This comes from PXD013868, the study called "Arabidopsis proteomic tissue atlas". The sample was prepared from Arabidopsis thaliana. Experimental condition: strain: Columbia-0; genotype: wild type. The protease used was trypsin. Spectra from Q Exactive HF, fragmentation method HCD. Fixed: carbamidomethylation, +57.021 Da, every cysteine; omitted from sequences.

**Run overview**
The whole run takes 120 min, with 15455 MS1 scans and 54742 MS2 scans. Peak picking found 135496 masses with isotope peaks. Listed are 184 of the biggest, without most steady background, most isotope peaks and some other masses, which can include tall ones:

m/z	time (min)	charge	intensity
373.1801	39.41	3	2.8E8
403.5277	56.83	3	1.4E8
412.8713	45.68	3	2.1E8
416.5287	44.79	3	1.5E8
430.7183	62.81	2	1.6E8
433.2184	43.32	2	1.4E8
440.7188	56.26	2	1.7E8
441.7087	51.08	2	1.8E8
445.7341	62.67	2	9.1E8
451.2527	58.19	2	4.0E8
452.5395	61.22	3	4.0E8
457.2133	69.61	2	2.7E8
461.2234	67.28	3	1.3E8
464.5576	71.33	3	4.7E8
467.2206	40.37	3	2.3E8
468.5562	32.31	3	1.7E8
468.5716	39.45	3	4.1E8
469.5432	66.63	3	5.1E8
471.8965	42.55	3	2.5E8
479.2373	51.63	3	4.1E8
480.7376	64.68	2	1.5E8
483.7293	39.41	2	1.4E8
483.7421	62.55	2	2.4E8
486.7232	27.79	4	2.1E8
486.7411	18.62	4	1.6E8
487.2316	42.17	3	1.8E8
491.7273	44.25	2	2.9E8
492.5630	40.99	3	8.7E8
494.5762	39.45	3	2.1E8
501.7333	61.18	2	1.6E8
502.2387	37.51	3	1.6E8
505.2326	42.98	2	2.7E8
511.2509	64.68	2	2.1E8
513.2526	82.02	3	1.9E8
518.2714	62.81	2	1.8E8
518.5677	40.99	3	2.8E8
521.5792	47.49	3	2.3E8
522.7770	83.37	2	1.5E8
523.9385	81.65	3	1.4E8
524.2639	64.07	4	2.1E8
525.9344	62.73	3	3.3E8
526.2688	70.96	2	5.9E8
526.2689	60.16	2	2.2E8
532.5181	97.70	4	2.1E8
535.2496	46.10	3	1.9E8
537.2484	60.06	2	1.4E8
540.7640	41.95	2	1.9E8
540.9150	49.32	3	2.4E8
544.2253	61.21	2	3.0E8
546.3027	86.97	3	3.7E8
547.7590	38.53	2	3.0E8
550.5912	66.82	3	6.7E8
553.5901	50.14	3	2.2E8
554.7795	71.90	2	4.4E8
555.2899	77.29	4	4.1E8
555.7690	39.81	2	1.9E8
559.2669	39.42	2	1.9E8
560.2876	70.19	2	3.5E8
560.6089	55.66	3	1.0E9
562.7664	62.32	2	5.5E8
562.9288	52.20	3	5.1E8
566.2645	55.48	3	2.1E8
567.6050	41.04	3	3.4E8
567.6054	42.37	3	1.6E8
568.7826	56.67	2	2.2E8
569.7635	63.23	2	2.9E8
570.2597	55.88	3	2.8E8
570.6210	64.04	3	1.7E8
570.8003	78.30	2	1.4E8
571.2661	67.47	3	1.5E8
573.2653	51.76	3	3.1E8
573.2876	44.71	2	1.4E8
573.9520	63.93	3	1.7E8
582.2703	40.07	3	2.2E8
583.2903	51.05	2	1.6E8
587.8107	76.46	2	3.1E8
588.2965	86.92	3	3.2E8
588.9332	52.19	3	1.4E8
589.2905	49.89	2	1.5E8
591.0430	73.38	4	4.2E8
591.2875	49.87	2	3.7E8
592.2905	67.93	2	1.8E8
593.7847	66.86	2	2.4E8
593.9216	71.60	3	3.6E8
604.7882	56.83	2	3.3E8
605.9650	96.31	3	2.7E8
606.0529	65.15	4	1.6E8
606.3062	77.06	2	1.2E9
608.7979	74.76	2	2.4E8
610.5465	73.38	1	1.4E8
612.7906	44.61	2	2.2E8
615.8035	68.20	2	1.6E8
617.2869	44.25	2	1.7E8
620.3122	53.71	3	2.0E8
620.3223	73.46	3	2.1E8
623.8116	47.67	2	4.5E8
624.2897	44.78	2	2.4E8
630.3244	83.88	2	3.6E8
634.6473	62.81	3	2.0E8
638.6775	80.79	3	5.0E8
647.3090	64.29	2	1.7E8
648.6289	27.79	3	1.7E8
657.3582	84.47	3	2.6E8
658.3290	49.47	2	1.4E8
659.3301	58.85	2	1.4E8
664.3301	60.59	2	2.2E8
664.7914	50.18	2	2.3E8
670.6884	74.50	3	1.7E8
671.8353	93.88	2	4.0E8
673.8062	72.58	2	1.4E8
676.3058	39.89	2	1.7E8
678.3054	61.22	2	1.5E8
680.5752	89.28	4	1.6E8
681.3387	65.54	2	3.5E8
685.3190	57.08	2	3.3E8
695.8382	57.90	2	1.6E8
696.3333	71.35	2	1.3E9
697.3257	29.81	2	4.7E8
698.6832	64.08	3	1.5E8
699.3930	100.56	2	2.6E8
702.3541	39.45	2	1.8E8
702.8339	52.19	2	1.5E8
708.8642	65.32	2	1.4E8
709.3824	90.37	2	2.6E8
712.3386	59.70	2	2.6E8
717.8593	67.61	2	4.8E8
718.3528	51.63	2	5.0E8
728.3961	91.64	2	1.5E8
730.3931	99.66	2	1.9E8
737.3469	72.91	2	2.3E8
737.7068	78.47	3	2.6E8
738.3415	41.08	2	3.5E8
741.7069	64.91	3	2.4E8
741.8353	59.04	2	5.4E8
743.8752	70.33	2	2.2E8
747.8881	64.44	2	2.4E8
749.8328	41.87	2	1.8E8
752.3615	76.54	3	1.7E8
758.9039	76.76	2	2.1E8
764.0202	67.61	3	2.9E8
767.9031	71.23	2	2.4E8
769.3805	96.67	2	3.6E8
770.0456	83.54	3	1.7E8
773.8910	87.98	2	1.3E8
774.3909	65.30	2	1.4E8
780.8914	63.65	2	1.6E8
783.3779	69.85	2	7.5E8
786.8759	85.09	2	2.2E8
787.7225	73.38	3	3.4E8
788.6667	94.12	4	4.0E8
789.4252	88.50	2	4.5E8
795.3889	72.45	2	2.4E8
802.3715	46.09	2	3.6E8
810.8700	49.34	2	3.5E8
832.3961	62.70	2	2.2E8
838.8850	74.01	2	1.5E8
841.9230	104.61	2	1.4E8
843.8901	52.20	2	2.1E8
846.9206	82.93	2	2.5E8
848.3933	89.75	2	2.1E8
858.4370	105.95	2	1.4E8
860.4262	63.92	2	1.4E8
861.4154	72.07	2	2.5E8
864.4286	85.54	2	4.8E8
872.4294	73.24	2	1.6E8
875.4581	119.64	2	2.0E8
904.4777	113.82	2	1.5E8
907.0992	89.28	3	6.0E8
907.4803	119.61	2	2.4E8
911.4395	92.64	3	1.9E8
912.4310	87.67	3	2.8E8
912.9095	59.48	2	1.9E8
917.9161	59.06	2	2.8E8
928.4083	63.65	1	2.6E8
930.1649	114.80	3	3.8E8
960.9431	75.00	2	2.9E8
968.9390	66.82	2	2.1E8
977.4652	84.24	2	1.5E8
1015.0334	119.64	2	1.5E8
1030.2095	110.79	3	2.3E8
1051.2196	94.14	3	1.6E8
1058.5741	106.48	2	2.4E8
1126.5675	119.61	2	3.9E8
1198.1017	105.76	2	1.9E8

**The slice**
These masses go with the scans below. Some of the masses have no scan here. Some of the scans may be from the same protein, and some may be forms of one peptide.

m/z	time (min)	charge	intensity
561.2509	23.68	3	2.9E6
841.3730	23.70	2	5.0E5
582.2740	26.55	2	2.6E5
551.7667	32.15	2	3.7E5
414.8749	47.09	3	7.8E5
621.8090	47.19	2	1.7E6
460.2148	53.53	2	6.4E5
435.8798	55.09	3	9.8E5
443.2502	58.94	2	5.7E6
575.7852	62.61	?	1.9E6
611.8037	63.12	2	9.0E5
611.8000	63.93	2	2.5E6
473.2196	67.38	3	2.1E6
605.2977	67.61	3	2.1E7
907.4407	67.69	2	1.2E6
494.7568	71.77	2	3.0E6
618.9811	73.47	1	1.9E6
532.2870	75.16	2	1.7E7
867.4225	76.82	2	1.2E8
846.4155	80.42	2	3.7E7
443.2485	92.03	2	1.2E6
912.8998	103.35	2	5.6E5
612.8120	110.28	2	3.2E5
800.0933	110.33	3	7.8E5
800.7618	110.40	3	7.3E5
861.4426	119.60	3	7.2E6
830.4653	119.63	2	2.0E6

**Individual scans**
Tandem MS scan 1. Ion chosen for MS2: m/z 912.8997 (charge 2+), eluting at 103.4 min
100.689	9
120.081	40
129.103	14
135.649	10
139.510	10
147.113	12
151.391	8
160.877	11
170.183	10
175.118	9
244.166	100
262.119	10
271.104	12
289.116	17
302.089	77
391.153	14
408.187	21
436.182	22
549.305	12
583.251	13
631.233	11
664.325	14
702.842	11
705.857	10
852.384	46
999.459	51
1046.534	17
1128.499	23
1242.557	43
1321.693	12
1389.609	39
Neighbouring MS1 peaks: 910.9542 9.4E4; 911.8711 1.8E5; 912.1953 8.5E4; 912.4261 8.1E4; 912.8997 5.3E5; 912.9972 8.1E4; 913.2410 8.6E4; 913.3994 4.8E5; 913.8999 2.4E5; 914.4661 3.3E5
Likeliest peptide: SSNFFNEFGMDSAFPK - very strong, 99%
From: Probable ADP-ribosylation factor GTPase-activating protein AGD9 (AGD9, Q9FIQ0)
Fragment matches: 244.166 -> y2 | 999.459 -> y9 | 852.384 -> y8 | 1242.557 -> y11 | 120.081 -> F immonium | 1389.609 -> y12 | 1128.499 -> y10 | 436.182 -> b4 | 408.187 -> a4 | 289.116 -> b3 | 664.325 -> y6 | 129.103 -> y1-H2O | 583.251 -> b5 | 147.113 -> y1 | 271.104 -> b3-H2O | 549.305 -> y5 | 262.119 -> int. NF

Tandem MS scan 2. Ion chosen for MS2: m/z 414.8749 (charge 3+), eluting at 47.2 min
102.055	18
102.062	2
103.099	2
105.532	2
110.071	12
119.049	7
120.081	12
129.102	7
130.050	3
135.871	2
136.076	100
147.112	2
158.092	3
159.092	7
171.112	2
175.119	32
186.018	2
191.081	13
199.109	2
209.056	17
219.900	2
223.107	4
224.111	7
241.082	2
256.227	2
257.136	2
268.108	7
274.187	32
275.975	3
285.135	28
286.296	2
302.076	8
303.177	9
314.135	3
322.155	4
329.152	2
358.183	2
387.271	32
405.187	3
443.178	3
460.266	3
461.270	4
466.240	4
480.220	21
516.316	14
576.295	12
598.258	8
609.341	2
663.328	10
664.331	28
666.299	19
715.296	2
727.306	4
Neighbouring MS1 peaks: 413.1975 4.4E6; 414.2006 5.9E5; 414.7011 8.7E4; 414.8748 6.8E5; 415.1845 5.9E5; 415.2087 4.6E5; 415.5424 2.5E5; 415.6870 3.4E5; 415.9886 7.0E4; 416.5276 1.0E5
Likeliest peptide: FHPTDEELVR - very strong, 99%
From: NAC domain-containing protein 53 (NAC053, Q949N0) (or a close relative)
Fragment matches: 387.271 -> y3 | 274.187 -> y2 | 175.119 -> y1 | 285.135 -> b2 | 102.055 -> E immonium | 516.316 -> y4 | 120.081 -> F immonium | 110.071 -> H immonium | 598.258 -> b5 | 727.306 -> b6 | 443.178 -> int. PTDE | 158.092 -> y1-NH3 | 314.135 -> int. PTD | 257.136 -> a2

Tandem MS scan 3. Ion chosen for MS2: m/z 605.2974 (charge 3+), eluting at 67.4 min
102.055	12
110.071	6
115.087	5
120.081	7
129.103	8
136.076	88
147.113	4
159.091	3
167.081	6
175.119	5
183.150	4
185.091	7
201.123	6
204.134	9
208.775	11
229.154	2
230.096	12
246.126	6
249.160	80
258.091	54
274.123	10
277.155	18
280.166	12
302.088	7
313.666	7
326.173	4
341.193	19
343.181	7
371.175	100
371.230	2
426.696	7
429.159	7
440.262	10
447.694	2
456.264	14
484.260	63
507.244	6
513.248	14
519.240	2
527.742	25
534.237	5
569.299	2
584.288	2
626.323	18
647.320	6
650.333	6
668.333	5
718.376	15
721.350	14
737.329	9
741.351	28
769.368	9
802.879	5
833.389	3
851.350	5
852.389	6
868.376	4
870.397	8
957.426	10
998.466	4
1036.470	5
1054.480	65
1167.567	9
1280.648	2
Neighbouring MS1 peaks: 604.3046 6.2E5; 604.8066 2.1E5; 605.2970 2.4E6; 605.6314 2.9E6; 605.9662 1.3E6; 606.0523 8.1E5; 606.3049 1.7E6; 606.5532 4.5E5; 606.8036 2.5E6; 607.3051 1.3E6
Likeliest peptide: LYPCIIPSEN[Deamidated]GEVHGK - very strong, 99%
From: AIG2-like protein B (AIG2LB, Q9FIX1)
Fragment matches: 371.175 -> y7^2 | 136.076 -> Y immonium | 249.160 -> a2 | 1054.480 -> y10 | 484.260 -> int. PCII | 258.091 -> int. PC | 741.351 -> y7 | 527.742 -> y10^2 | 341.193 -> y3 | 626.323 -> y6 | 277.155 -> b2 | 513.248 -> y14^3 | 102.055 -> E immonium | 230.096 -> int. PC-CO | 274.123 -> int. CI | 957.426 -> y9 | 440.262 -> y4 | 1167.567 -> y11 | 769.368 -> y14^2 | 204.134 -> y2 | 870.397 -> y8 | 129.103 -> y1-H2O | 185.091 -> int. PS | 429.159 -> int. PSEN[Deamidated] | 426.696 -> y8-H2O^2 | 313.666 -> y6^2 | 167.081 -> int. PS-H2O | 246.126 -> int. CI-CO | 852.389 -> y8-H2O | 110.071 -> H immonium | 647.320 -> b5 | 534.237 -> b4 | 1036.470 -> y10-H2O | 147.113 -> y1 | 584.288 -> y11^2 | 1280.648 -> y12 | 569.299 -> y5

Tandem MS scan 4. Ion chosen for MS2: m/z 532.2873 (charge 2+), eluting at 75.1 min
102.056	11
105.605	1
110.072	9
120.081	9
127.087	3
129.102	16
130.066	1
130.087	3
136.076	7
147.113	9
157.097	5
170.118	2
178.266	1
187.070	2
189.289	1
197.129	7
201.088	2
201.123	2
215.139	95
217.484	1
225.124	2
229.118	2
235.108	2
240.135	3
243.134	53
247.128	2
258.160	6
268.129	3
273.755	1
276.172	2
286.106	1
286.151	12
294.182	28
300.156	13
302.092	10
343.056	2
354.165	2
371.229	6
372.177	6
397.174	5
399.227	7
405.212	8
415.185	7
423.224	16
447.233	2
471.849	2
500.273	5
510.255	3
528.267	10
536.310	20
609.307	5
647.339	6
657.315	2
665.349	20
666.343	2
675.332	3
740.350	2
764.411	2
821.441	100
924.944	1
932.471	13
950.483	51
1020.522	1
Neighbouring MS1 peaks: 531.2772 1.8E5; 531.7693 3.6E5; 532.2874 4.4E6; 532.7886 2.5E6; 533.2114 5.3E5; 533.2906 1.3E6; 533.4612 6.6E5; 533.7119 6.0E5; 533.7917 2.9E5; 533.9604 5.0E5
Likeliest peptide: IEGVELEFK - very strong, 99%
From: Transmembrane emp24 domain-containing protein p24delta4 (CYB, Q9FVU0)
Fragment matches: 821.441 -> y7 | 215.139 -> a2 | 243.134 -> b2 | 950.483 -> y8 | 294.182 -> y2 | 665.349 -> y5 | 536.310 -> y4 | 423.224 -> y3 | 129.102 -> y1-H2O | 300.156 -> b3 | 932.471 -> y8-H2O | 102.056 -> E immonium | 528.267 -> b5 | 147.113 -> y1 | 120.081 -> F immonium | 405.212 -> y3-H2O | 399.227 -> b4 | 415.185 -> int. EGVE | 371.229 -> a4 | 647.339 -> y5-H2O | 372.177 -> int. ELE | 500.273 -> a5 | 157.097 -> int. GV | 130.087 -> y1-NH3 | 510.255 -> b5-H2O | 225.124 -> b2-H2O | 201.123 -> int. VE-CO | 187.070 -> int. EG | 764.411 -> y6 | 229.118 -> int. VE | 276.172 -> y2-H2O | 354.165 -> int. ELE-H2O

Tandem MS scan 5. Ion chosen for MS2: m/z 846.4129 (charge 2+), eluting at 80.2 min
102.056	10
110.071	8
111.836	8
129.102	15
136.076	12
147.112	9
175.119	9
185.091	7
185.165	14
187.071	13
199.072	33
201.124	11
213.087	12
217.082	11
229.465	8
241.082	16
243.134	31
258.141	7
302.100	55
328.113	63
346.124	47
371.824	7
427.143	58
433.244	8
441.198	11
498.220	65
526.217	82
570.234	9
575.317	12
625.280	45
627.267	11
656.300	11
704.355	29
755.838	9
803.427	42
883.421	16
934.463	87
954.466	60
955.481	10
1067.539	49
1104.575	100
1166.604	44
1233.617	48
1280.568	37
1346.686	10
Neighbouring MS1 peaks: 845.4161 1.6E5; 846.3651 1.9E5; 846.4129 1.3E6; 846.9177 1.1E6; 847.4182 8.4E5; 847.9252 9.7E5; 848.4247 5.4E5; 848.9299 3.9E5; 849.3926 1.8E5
Likeliest peptide: ESELEGLMVENNSIK - very strong, 99%
From: Uncharacterized protein (AXX17_At5g27230, A0A178UAG0)
Fragment matches: 1104.575 -> y10 | 934.463 -> y8 | 328.113 -> b3-H2O | 1233.617 -> y11 | 346.124 -> b3 | 803.427 -> y7 | 199.072 -> b2-H2O | 243.134 -> int. EL | 704.355 -> y6 | 129.102 -> y1-H2O | 187.071 -> int. EG | 575.317 -> y5 | 441.198 -> b4-H2O | 627.267 -> b6-H2O | 201.124 -> int. SI | 217.082 -> b2 | 1346.686 -> y12 | 102.056 -> a1 | 147.112 -> y1 | 570.234 -> b5-H2O

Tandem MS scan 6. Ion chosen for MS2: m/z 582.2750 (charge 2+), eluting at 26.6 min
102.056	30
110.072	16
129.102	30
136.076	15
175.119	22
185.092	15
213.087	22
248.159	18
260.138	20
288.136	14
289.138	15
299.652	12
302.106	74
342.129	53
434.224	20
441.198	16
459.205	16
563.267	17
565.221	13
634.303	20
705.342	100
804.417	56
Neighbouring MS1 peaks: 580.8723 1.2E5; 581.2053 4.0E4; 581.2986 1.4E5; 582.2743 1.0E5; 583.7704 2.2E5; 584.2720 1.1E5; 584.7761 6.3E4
Likeliest peptide: ETEVAAEADTK - very strong, 99%
From: SIT4 phosphatase-associated family protein (At1g30470, F4I6B2)
Fragment matches: 705.342 -> y7 | 804.417 -> y8 | 342.129 -> b3-H2O | 129.102 -> y1-H2O | 102.056 -> a1 | 213.087 -> b2-H2O | 434.224 -> y4 | 634.303 -> y6 | 248.159 -> y2 | 563.267 -> y5 | 459.205 -> b4 | 441.198 -> b4-H2O

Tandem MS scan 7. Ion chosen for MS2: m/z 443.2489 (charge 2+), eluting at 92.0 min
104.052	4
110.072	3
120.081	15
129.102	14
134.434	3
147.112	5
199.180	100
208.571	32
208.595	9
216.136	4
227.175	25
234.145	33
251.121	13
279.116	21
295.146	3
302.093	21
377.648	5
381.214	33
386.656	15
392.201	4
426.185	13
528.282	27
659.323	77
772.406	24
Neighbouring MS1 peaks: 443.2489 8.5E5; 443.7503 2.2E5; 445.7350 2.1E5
Likeliest peptide: LLMFFSK - very strong, 99%
From: UBP1-associated protein 2A (UBA2A, Q9LES2)
Fragment matches: 199.180 -> a2 | 659.323 -> y5 | 381.214 -> y3 | 234.145 -> y2 | 528.282 -> y4 | 227.175 -> b2 | 772.406 -> y6 | 279.116 -> int. MF | 120.081 -> F immonium | 129.102 -> y1-H2O | 251.121 -> int. MF-CO | 426.185 -> int. MFF | 147.112 -> y1 | 216.136 -> y2-H2O | 104.052 -> M immonium | 392.201 -> int. LMF | 295.146 -> int. FF

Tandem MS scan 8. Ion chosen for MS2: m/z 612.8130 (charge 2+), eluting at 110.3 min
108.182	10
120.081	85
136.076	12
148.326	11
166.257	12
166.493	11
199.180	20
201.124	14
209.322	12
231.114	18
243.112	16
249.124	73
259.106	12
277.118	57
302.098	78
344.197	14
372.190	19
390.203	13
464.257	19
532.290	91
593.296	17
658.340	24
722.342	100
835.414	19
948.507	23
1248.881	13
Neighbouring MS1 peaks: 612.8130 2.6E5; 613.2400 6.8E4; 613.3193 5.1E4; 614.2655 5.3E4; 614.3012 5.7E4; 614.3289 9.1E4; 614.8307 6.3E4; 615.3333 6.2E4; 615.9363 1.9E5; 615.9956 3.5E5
Likeliest peptide: EFLIEEIM[Oxidation]GK - very strong, 99%
From: Pumilio homolog 5 (APUM5, Q9LJX4)
Fragment matches: 722.342 -> y6 | 120.081 -> F immonium | 249.124 -> a2 | 277.118 -> b2 | 658.340 -> y6-CH4SO | 948.507 -> y8 | 372.190 -> b3-H2O | 464.257 -> y4 | 835.414 -> y7 | 593.296 -> y5 | 390.203 -> b3 | 259.106 -> b2-H2O

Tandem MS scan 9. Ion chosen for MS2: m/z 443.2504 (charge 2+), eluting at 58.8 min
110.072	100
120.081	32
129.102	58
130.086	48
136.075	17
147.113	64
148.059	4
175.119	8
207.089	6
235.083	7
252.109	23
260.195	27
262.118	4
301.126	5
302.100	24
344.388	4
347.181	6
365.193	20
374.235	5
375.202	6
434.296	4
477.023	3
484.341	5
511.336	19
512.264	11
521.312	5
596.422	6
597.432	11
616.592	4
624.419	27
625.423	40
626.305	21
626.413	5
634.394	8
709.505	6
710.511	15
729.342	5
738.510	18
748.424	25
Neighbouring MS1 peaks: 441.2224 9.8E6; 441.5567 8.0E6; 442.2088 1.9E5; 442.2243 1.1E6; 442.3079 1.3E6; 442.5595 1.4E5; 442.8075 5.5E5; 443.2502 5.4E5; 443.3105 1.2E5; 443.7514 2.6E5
Likeliest peptide: HNLFNLK - very strong, 99%
From: Serine carboxypeptidase-like 46 (SCPL46, Q8VY01)
Fragment matches: 110.072 -> H immonium | 147.113 -> y1 | 129.102 -> y1-H2O | 130.086 -> y1-NH3 | 120.081 -> F immonium | 260.195 -> y2 | 748.424 -> y6 | 252.109 -> b2 | 626.305 -> b5 | 365.193 -> b3 | 512.264 -> b4 | 634.394 -> y5 | 235.083 -> b2-NH3 | 375.202 -> int. NLF | 347.181 -> b3-H2O | 374.235 -> y3 | 521.312 -> y4 | 262.118 -> int. FN

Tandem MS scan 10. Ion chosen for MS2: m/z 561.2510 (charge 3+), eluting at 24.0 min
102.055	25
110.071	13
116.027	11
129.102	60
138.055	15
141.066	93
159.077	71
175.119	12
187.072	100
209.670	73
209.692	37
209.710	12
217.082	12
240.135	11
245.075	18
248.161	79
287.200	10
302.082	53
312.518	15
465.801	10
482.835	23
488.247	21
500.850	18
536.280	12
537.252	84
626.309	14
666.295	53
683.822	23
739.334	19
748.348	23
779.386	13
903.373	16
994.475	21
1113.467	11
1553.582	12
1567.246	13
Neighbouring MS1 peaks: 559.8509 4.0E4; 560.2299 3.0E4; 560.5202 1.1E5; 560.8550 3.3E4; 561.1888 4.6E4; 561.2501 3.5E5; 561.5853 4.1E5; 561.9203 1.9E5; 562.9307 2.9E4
Likeliest peptide: ADEDEKTNLESSDTK - very strong, 99%
From: Zinc finger CCCH domain-containing protein 24 (At2g28450, Q8L7S3)
Fragment matches: 187.072 -> b2 | 537.252 -> y5 | 248.161 -> y2 | 159.077 -> a2 | 129.102 -> y1-H2O | 666.295 -> y6 | 102.055 -> E immonium | 683.822 -> y12^2 | 748.348 -> y13^2 | 994.475 -> y9 | 739.334 -> y13-H2O^2 | 245.075 -> int. DE | 903.373 -> b8 | 626.309 -> y11^2 | 779.386 -> y7 | 217.082 -> int. ES

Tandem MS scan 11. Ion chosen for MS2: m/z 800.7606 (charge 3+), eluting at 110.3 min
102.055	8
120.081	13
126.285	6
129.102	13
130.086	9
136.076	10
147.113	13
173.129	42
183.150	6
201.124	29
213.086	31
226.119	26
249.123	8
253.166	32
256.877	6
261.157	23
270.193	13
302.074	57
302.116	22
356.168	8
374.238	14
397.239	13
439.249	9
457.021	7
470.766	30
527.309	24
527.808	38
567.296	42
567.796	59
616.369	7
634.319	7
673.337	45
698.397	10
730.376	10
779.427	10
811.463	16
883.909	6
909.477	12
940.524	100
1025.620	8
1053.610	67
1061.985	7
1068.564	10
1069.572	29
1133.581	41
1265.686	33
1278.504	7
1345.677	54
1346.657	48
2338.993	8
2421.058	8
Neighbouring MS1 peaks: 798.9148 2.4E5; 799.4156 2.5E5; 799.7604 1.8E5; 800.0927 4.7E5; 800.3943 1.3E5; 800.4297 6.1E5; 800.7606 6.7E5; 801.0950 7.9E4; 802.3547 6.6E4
Likeliest peptide: LRPPFSLEIPDPQEYLELNK with an M+2 precursor - weak, 50% / LRPPFSLELPDPQEYLELNK with an M+2 precursor - weak, 50%
I/L variants: identical fragment masses.
From: hypothetical protein (AT9943_LOCUS15592, A0A7G2EY76)
Fragment matches for the first candidate: 940.524 -> b8 | 1053.610 -> b9 | 567.796 -> y9^2 M+1 | 1345.677 -> y11 | 673.337 -> y11^2 | 567.296 -> y9^2 | 173.129 -> int. SL-CO | 1133.581 -> y9 | 527.808 -> b9^2 M+1 | 1265.686 -> b11 | 253.166 -> b2-NH3 | 213.086 -> int. PD | 470.766 -> b8^2 | 201.124 -> int. SL | 1069.572 -> b18^2 | 226.119 -> int. PQ | 527.309 -> b9^2 | 261.157 -> y2 | 374.238 -> y3 | 147.113 -> y1 | 129.102 -> y1-H2O | 270.193 -> b2 | 120.081 -> F immonium | 397.239 -> b7-H2O^2 | 698.397 -> b6 | 779.427 -> y6 | 136.076 -> Y immonium | 130.086 -> y1-NH3 | 102.055 -> E immonium | 1025.620 -> a9 | 616.369 -> y5

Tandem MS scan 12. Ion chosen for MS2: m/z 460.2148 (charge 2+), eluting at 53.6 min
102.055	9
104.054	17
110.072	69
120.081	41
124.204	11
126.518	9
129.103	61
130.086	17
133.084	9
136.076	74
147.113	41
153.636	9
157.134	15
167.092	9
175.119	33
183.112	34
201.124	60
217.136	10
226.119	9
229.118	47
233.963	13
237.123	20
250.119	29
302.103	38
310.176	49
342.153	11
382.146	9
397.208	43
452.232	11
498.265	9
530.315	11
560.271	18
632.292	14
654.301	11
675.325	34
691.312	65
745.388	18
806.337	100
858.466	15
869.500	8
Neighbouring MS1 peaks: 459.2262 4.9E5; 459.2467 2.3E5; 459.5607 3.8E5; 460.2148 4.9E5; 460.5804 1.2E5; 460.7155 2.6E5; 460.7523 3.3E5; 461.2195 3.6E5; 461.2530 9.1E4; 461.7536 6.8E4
Likeliest peptide: LDMYSYK - very strong, 99%
From: Pentatricopeptide repeat-containing protein At5g38730 (At5g38730, Q9FKR3)
Fragment matches: 806.337 -> y6 | 136.076 -> Y immonium | 691.312 -> y5 | 129.103 -> y1-H2O | 201.124 -> a2 | 310.176 -> y2 | 229.118 -> b2 | 397.208 -> y3 | 147.113 -> y1 | 560.271 -> y4 | 130.086 -> y1-NH3 | 104.054 -> M immonium | 382.146 -> int. MYS

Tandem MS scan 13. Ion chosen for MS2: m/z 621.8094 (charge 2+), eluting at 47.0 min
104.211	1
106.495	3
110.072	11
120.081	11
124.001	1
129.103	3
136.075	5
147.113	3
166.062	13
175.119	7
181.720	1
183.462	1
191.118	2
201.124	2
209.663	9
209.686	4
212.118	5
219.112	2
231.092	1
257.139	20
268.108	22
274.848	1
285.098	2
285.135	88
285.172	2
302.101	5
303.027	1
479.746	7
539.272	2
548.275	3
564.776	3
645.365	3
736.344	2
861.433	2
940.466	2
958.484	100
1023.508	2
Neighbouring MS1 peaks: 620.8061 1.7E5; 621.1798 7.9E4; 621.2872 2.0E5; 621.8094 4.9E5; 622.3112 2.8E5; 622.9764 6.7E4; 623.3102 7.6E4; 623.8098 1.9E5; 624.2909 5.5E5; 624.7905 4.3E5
Likeliest peptide: FHPTDEELVR - very strong, 99%
From: NAC domain-containing protein 53 (NAC053, Q949N0) (or a close relative)
Fragment matches: 958.484 -> y8 | 285.135 -> b2 | 257.139 -> a2 | 120.081 -> F immonium | 110.072 -> H immonium | 175.119 -> y1 | 479.746 -> y8^2 | 548.275 -> y9^2 | 539.272 -> y9-H2O^2 | 940.466 -> y8-H2O | 861.433 -> y7

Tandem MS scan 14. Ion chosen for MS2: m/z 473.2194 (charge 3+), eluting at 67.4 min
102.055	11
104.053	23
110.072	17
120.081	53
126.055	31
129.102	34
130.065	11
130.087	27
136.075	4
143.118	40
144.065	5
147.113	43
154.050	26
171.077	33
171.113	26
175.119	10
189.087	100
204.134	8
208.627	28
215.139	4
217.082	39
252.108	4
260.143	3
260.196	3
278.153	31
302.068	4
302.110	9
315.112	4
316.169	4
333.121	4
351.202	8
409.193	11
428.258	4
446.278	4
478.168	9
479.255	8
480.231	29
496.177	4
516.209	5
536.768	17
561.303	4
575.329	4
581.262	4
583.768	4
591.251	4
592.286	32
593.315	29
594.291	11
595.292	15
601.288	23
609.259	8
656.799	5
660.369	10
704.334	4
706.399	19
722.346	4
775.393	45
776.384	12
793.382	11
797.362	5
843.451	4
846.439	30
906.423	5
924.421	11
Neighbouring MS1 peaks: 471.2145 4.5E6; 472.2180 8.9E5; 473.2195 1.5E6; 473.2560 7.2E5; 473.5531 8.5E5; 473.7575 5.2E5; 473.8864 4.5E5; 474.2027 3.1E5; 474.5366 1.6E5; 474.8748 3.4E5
Likeliest peptide: SEEDNHLLAMMK - very strong, 99%
From: Pumilio homolog 5 (APUM5, Q9LJX4)
Fragment matches: 189.087 -> a2 | 147.113 -> y1 | 217.082 -> b2 | 129.102 -> y1-H2O | 592.286 -> y10-H2O^2 | 278.153 -> y2 | 593.315 -> y5 | 480.231 -> y4 | 130.087 -> y1-NH3 | 104.053 -> M immonium | 601.288 -> y10^2 | 706.399 -> y6 | 110.072 -> H immonium | 536.768 -> y9^2 | 409.193 -> y3 | 102.055 -> E immonium | 479.255 -> y8^2 | 656.799 -> y11-H2O^2 | 252.108 -> int. NH | 496.177 -> int. EDNH | 316.169 -> int. LAM | 843.451 -> y7 | 260.143 -> y2-H2O

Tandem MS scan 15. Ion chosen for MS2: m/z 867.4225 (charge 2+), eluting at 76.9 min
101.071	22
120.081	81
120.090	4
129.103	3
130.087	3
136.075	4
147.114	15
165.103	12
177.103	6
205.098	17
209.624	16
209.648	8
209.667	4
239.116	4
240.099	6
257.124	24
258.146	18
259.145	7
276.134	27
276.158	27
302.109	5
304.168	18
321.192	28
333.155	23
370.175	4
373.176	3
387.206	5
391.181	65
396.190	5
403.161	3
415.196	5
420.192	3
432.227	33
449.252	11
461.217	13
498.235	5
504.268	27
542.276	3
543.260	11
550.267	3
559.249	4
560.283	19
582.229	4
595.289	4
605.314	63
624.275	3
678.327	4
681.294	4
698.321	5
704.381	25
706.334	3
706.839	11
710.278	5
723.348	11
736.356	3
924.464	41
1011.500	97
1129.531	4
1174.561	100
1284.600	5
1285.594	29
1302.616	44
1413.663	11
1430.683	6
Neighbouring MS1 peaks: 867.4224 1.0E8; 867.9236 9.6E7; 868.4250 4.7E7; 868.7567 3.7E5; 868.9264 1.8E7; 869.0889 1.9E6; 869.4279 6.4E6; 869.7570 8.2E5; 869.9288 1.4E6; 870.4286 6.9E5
Likeliest peptide: VGFQQYSGYVTIDEK - very strong, 99%
From: Serine carboxypeptidase-like 46 (SCPL46, Q8VY01)
Fragment matches: 1174.561 -> y10 | 1011.500 -> y9 | 120.081 -> F immonium | 391.181 -> y3 | 605.314 -> y5 | 1302.616 -> y11 | 924.464 -> y8 | 432.227 -> b4 | 1285.594 -> y11-NH3 | 276.134 -> int. FQ | 276.158 -> y2 | 504.268 -> y4 | 704.381 -> y6 | 257.124 -> int. QQ | 333.155 -> int. GFQ | 101.071 -> Q immonium | 560.283 -> b5 | 258.146 -> y2-H2O | 304.168 -> b3 | 205.098 -> int. GF | 147.114 -> y1 | 461.217 -> int. GFQQ | 723.348 -> b6 | 543.260 -> b5-NH3 | 706.839 -> y12-H2O^2 | 1413.663 -> y12-NH3 | 177.103 -> int. GF-CO | 1430.683 -> y12 | 1284.600 -> y11-H2O | 415.196 -> b4-NH3 | 1129.531 -> b10 | 136.075 -> Y immonium | 130.087 -> y1-NH3 | 129.103 -> a2 | 542.276 -> b5-H2O | 373.176 -> y3-H2O

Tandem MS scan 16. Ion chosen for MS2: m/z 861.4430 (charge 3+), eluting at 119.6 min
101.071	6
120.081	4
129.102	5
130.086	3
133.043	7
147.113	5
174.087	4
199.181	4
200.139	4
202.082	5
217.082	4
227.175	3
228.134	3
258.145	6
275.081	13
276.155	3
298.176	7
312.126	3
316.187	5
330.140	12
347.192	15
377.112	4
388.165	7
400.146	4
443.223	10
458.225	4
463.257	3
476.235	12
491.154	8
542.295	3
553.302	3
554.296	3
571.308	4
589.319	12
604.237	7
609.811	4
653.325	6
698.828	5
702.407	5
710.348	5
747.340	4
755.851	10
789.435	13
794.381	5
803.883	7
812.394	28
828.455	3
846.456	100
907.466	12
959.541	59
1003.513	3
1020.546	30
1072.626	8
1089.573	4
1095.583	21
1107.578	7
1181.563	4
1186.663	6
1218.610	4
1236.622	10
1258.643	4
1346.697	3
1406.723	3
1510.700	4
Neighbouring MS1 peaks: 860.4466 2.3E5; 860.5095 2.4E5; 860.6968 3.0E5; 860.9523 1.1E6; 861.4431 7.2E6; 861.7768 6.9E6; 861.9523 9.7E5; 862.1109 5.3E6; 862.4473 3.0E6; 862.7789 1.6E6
Likeliest peptide: NSQLVDHLLSECNLIGSILEAEK - very strong, 99%
From: SIT4 phosphatase-associated family protein (At1g30470, F4I6B2)
Fragment matches: 846.456 -> y8 | 959.541 -> y9 | 1020.546 -> b9 | 812.394 -> b14^2 | 347.192 -> y3 | 275.081 -> int. CN | 789.435 -> y7 | 330.140 -> b3 | 476.235 -> y4 | 589.319 -> y5 | 907.466 -> b8 | 443.223 -> b4 | 1236.622 -> b11 | 755.851 -> b13^2 | 1072.626 -> y10 | 491.154 -> int. SECN | 133.043 -> C(cam) immonium | 1107.578 -> b10 | 388.165 -> int. CNL | 803.883 -> b14-NH3^2 | 101.071 -> Q immonium | 1186.663 -> y11 | 258.145 -> y2-H2O | 147.113 -> y1 | 794.381 -> b7 | 129.102 -> y1-H2O | 202.082 -> b2 | 698.828 -> b12^2 | 702.407 -> y6 | 199.181 -> int. LL-CO | 1218.610 -> b22^2 | 1510.700 -> b13 | 217.082 -> int. SE | 200.139 -> int. NL-CO | 377.112 -> int. SEC | 609.811 -> b11-H2O^2 | 1089.573 -> b10-H2O | 747.340 -> b13-NH3^2 | 174.087 -> a2 | 458.225 -> y4-H2O | 571.308 -> y5-H2O | 276.155 -> y2 | 228.134 -> int. NL | 227.175 -> int. LL | 130.086 -> y1-NH3 | 554.296 -> b10^2 | 1346.697 -> y12 | 542.295 -> b5 | 312.126 -> b3-H2O | 1003.513 -> b9-NH3

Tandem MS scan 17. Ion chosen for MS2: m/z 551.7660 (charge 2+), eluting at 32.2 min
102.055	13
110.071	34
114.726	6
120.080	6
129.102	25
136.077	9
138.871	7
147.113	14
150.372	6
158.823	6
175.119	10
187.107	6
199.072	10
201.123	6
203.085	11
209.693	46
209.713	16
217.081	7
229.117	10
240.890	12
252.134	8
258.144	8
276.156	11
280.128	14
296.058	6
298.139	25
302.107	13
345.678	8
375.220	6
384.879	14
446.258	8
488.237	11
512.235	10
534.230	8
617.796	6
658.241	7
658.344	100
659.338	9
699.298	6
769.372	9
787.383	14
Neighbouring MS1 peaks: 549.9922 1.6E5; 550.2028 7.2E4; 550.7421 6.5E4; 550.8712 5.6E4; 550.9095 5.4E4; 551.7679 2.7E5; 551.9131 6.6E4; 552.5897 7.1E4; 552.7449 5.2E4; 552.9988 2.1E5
Likeliest peptide: ESVEPDAVEK - very strong, 99%
From: Fanconi anemia group D2 protein (ATFANCD2, F4JIJ1)
Fragment matches: 658.344 -> y6 | 298.139 -> b3-H2O | 129.102 -> y1-H2O | 787.383 -> y7 | 147.113 -> y1 | 102.055 -> a1 | 276.156 -> y2 | 512.235 -> int. PDAVE | 229.117 -> int. VE | 199.072 -> b2-H2O | 769.372 -> y7-H2O | 446.258 -> y4 | 258.144 -> y2-H2O | 217.081 -> b2 | 187.107 -> int. SV | 375.220 -> y3 | 201.123 -> int. VE-CO

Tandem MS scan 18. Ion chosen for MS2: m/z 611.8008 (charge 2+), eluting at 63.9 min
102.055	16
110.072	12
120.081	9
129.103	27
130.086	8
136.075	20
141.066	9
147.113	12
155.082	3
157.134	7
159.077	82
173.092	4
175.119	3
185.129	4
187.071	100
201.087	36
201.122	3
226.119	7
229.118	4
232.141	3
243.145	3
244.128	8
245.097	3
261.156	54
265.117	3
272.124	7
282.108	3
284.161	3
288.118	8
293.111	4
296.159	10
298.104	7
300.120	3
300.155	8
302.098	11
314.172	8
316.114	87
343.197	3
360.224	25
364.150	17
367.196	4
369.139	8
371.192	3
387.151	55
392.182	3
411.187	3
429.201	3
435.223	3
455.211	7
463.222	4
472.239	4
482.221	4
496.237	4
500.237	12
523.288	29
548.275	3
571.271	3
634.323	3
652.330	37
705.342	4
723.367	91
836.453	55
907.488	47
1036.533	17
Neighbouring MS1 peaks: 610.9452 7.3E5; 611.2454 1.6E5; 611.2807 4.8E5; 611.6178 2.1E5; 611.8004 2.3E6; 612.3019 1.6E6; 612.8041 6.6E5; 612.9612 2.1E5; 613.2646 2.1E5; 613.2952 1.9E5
Likeliest peptide: N[Deamidated]AEALAEYVNK - very strong, 99%
From: Protein disulfide-isomerase like 2-1 (PDIL2-1, O22263)
Fragment matches: 187.071 -> b2 | 723.367 -> y6 | 316.114 -> b3 | 159.077 -> a2 | 836.453 -> y7 | 387.151 -> b4 | 261.156 -> y2 | 907.488 -> y8 | 652.330 -> y5 | 201.087 -> int. AE | 523.288 -> y4 | 129.103 -> y1-H2O | 360.224 -> y3 | 136.075 -> Y immonium | 1036.533 -> y9 | 364.150 -> int. AEY | 102.055 -> E immonium | 500.237 -> b5 | 147.113 -> y1 | 296.159 -> int. EAL-H2O | 314.172 -> int. EAL | 369.139 -> b4-H2O | 130.086 -> y1-NH3 | 288.118 -> a3 | 244.128 -> y2-NH3 | 298.104 -> b3-H2O | 272.124 -> int. AEA | 157.134 -> int. AL-CO | 185.129 -> int. AL | 463.222 -> int. AEYV | 482.221 -> b5-H2O | 293.111 -> int. EY | 472.239 -> a5 | 173.092 -> int. AE-CO | 243.145 -> y2-H2O | 392.182 -> int. EYV | 634.323 -> y5-H2O | 571.271 -> b6 | 343.197 -> y3-NH3 | 265.117 -> int. EY-CO

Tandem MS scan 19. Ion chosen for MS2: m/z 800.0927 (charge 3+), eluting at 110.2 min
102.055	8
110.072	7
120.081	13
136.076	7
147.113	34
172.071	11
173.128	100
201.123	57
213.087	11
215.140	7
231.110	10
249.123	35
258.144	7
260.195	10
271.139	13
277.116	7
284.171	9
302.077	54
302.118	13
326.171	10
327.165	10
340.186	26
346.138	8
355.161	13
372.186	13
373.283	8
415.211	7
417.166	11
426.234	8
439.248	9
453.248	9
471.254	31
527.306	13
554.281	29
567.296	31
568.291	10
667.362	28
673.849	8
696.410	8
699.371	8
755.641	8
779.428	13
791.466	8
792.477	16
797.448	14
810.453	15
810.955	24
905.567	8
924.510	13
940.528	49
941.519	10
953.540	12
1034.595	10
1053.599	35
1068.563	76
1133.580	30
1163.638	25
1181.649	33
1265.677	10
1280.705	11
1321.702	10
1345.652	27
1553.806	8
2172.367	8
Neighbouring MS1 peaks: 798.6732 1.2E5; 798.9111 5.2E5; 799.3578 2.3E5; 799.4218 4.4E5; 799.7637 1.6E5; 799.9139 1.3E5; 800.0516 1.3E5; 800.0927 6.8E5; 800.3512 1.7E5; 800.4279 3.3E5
Likeliest peptide: LRPPFSLEIPDPQEYLELNK - weak, 40% / LRPPFSLELPDPQEYLELNK - weak, 40% / other - very weak, 20%
I/L variants: identical fragment masses.
From: hypothetical protein (AT9943_LOCUS15592, A0A7G2EY76), if the peptide is right
Fragment matches for the first candidate: 940.528 -> b8 | 1053.599 -> b9 | 147.113 -> y1 | 567.296 -> y9^2 | 1133.580 -> y9 | 1345.652 -> y11 | 340.186 -> int. EIP | 120.081 -> F immonium | 527.306 -> b9^2 | 355.161 -> int. PQE | 779.428 -> y6 | 326.171 -> int. IPD | 1265.677 -> b11 | 102.055 -> E immonium | 136.076 -> Y immonium

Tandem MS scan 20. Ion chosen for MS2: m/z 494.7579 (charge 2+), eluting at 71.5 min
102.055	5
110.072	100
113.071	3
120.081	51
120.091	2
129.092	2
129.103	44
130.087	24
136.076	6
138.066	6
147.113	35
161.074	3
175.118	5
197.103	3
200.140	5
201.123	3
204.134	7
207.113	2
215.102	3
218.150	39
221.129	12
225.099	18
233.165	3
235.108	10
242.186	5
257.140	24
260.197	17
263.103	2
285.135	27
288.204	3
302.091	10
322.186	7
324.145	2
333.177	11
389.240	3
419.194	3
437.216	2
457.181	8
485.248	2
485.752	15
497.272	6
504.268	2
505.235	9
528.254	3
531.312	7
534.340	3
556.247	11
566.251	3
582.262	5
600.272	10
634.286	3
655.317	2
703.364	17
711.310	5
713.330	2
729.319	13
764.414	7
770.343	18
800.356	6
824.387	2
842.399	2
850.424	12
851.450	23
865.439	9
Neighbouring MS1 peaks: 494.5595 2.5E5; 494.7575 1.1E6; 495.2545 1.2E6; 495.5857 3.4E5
Likeliest peptide: HSFLDELK - very strong, 99%
From: Pumilio homolog 5 (APUM5, Q9LJX4)
Fragment matches: 110.072 -> H immonium | 120.081 -> F immonium | 129.103 -> y1-H2O | 147.113 -> y1 | 130.087 -> y1-NH3 | 851.450 -> y7 | 225.099 -> b2 | 260.197 -> y2 | 485.752 -> precursor-H2O^2 | 729.319 -> b6 | 600.272 -> b5 | 235.108 -> int. SF | 764.414 -> y6 | 102.055 -> E immonium | 711.310 -> b6-H2O | 242.186 -> y2-H2O | 582.262 -> b5-H2O | 197.103 -> a2 | 389.240 -> y3 | 842.399 -> b7 | 504.268 -> y4 | 485.248 -> b4 | 824.387 -> b7-H2O | 207.113 -> int. SF-CO

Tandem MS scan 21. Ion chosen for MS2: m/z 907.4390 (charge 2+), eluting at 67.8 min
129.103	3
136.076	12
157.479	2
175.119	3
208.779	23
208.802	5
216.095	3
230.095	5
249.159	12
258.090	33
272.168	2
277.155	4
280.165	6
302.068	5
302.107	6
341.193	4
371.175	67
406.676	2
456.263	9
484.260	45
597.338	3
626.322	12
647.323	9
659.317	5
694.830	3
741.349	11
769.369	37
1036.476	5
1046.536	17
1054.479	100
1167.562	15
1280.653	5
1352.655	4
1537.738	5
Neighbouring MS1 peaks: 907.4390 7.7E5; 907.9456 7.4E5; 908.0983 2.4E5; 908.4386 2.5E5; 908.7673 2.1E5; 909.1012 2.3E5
The same neutral mass as scan 3, at another charge and at about the same time. Recurring here: scan 3's b5, y3, y6, y7, y10, y11, y12 and y14^2.
Likeliest peptide: LYPCIIPSEN[Deamidated]GEVHGK - strong, 90%
From: AIG2-like protein B (AIG2LB, Q9FIX1)
Fragment matches: 1054.479 -> y10 | 371.175 -> int. PCI | 484.260 -> int. PCII | 769.369 -> y14^2 | 258.090 -> int. PC | 1167.562 -> y11 | 249.159 -> a2 | 626.322 -> y6 | 136.076 -> Y immonium | 741.349 -> y7 | 647.323 -> b5 | 1537.738 -> y14 | 1036.476 -> y10-H2O | 1280.653 -> y12 | 230.095 -> int. PC-CO | 277.155 -> b2 | 341.193 -> y3 | 129.103 -> y1-H2O

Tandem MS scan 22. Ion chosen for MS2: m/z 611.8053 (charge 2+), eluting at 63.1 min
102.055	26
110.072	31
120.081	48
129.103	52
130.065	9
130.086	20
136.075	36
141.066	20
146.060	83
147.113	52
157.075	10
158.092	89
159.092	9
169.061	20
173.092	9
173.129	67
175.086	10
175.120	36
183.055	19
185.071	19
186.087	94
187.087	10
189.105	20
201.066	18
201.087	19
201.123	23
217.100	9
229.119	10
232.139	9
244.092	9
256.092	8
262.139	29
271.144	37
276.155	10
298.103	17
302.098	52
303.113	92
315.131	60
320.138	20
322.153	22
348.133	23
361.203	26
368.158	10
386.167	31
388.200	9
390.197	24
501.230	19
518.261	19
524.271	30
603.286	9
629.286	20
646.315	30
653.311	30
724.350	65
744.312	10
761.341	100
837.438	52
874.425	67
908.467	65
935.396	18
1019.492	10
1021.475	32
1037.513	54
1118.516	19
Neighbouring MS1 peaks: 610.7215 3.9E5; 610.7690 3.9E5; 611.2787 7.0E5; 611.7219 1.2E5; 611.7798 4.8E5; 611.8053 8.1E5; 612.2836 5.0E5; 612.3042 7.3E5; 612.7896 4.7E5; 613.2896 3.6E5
Likeliest peptide: NAEALAEYVN[Deamidated]K - strong, 90%
From: Protein disulfide-isomerase like 2-1 (PDIL2-1, O22263)
Fragment matches: 186.087 -> b2 | 158.092 -> a2 | 724.350 -> y6 | 908.467 -> y8 | 315.131 -> b3 | 1037.513 -> y9 | 837.438 -> y7 | 129.103 -> y1-H2O | 147.113 -> y1 | 136.075 -> Y immonium | 386.167 -> b4 | 524.271 -> y4 | 653.311 -> y5 | 262.139 -> y2 | 361.203 -> y3 | 102.055 -> E immonium | 130.086 -> y1-NH3 | 169.061 -> b2-NH3 | 298.103 -> b3-NH3 | 368.158 -> b4-H2O | 1019.492 -> y9-H2O | 603.286 -> precursor-NH3^2

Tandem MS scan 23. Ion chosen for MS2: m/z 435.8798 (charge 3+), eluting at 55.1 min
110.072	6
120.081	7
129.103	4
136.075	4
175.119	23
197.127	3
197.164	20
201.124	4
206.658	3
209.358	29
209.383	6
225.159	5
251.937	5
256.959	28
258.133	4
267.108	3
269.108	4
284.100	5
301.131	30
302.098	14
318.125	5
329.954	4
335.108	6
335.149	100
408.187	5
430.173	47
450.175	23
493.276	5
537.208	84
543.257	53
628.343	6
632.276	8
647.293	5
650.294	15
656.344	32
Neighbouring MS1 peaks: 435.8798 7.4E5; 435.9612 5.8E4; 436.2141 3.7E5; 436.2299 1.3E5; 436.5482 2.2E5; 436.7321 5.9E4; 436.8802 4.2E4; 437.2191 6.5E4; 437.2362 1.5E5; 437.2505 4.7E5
Likeliest peptide: YHELLLSDCR - very strong, 99%
From: Exocyst complex component SEC15B (SEC15B, F4JHH5)
Fragment matches: 335.149 -> y2 | 537.208 -> y4 | 543.257 -> b4 | 430.173 -> b3 | 656.344 -> b5 | 301.131 -> b2 | 450.175 -> y3 | 175.119 -> y1 | 650.294 -> y5 | 632.276 -> y5-H2O | 110.072 -> H immonium | 628.343 -> a5 | 493.276 -> int. HELL | 318.125 -> y2-NH3 | 136.075 -> Y immonium | 201.124 -> int. LS | 269.108 -> y4^2 | 267.108 -> int. HE

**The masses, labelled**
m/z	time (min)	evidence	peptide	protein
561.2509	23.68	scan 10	ADEDEKTNLESSDTK	At2g28450
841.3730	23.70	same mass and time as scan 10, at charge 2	ADEDEKTNLESSDTK	At2g28450
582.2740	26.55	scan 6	ETEVAAEADTK	SIT4 phosphatase-associated family protein (F4I6B2)
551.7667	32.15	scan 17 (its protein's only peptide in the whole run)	ESVEPDAVEK	ATFANCD2 (rests on one peptide)
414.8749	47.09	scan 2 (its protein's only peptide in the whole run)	FHPTDEELVR	NAC053 (or a close relative) (rests on one peptide)
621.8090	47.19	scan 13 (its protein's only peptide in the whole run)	FHPTDEELVR	NAC053 (or a close relative) (rests on one peptide)
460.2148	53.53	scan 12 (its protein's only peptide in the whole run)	LDMYSYK	At5g38730 (rests on one peptide)
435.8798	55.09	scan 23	YHELLLSDCR	SEC15B
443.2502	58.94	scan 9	HNLFNLK	SCPL46
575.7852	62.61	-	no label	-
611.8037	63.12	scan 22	NAEALAEYVN[Deamidated]K	PDIL2-1
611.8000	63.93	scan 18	N[Deamidated]AEALAEYVNK	PDIL2-1
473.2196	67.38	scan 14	SEEDNHLLAMMK	APUM5
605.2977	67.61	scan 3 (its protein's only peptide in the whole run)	LYPCIIPSEN[Deamidated]GEVHGK	AIG2LB (rests on one peptide)
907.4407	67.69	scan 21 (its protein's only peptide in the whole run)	LYPCIIPSEN[Deamidated]GEVHGK	AIG2LB (rests on one peptide)
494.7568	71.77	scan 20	HSFLDELK	APUM5
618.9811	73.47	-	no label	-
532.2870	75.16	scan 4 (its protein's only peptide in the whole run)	IEGVELEFK	CYB (rests on one peptide)
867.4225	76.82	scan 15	VGFQQYSGYVTIDEK	SCPL46
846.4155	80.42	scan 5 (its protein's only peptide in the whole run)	ESELEGLMVENNSIK	Uncharacterized protein (A0A178UAG0) (rests on one peptide)
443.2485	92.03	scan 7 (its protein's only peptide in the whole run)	LLMFFSK	UBA2A (rests on one peptide)
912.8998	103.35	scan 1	SSNFFNEFGMDSAFPK	AGD9
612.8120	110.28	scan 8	EFLIEEIM[Oxidation]GK	APUM5
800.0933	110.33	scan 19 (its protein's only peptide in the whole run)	LRPPFSLEIPDPQEYLELNK (only a guess)	hypothetical protein (A0A7G2EY76), if the peptide is right (rests on one peptide)
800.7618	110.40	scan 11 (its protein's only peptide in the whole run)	LRPPFSLEIPDPQEYLELNK with an M+2 precursor (I or L uncertain)	hypothetical protein (A0A7G2EY76) (rests on one peptide)
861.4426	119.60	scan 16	NSQLVDHLLSECNLIGSILEAEK	SIT4 phosphatase-associated family protein (F4I6B2)
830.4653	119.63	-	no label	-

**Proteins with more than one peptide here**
- Scans 6 and 16: 2 peptides of SIT4 phosphatase-associated family protein (At1g30470, F4I6B2). These scans cover residues 393-415 and 788-798 of its 811 residues.
- Scans 8, 14 and 20: 3 peptides of Pumilio homolog 5 (APUM5, Q9LJX4). These scans cover residues 610-617 and 876-897 of its 961 residues.
- Scans 9 and 15: 2 peptides of Serine carboxypeptidase-like 46 (SCPL46, Q8VY01). These scans cover residues 43-57 and 199-205 of its 465 residues.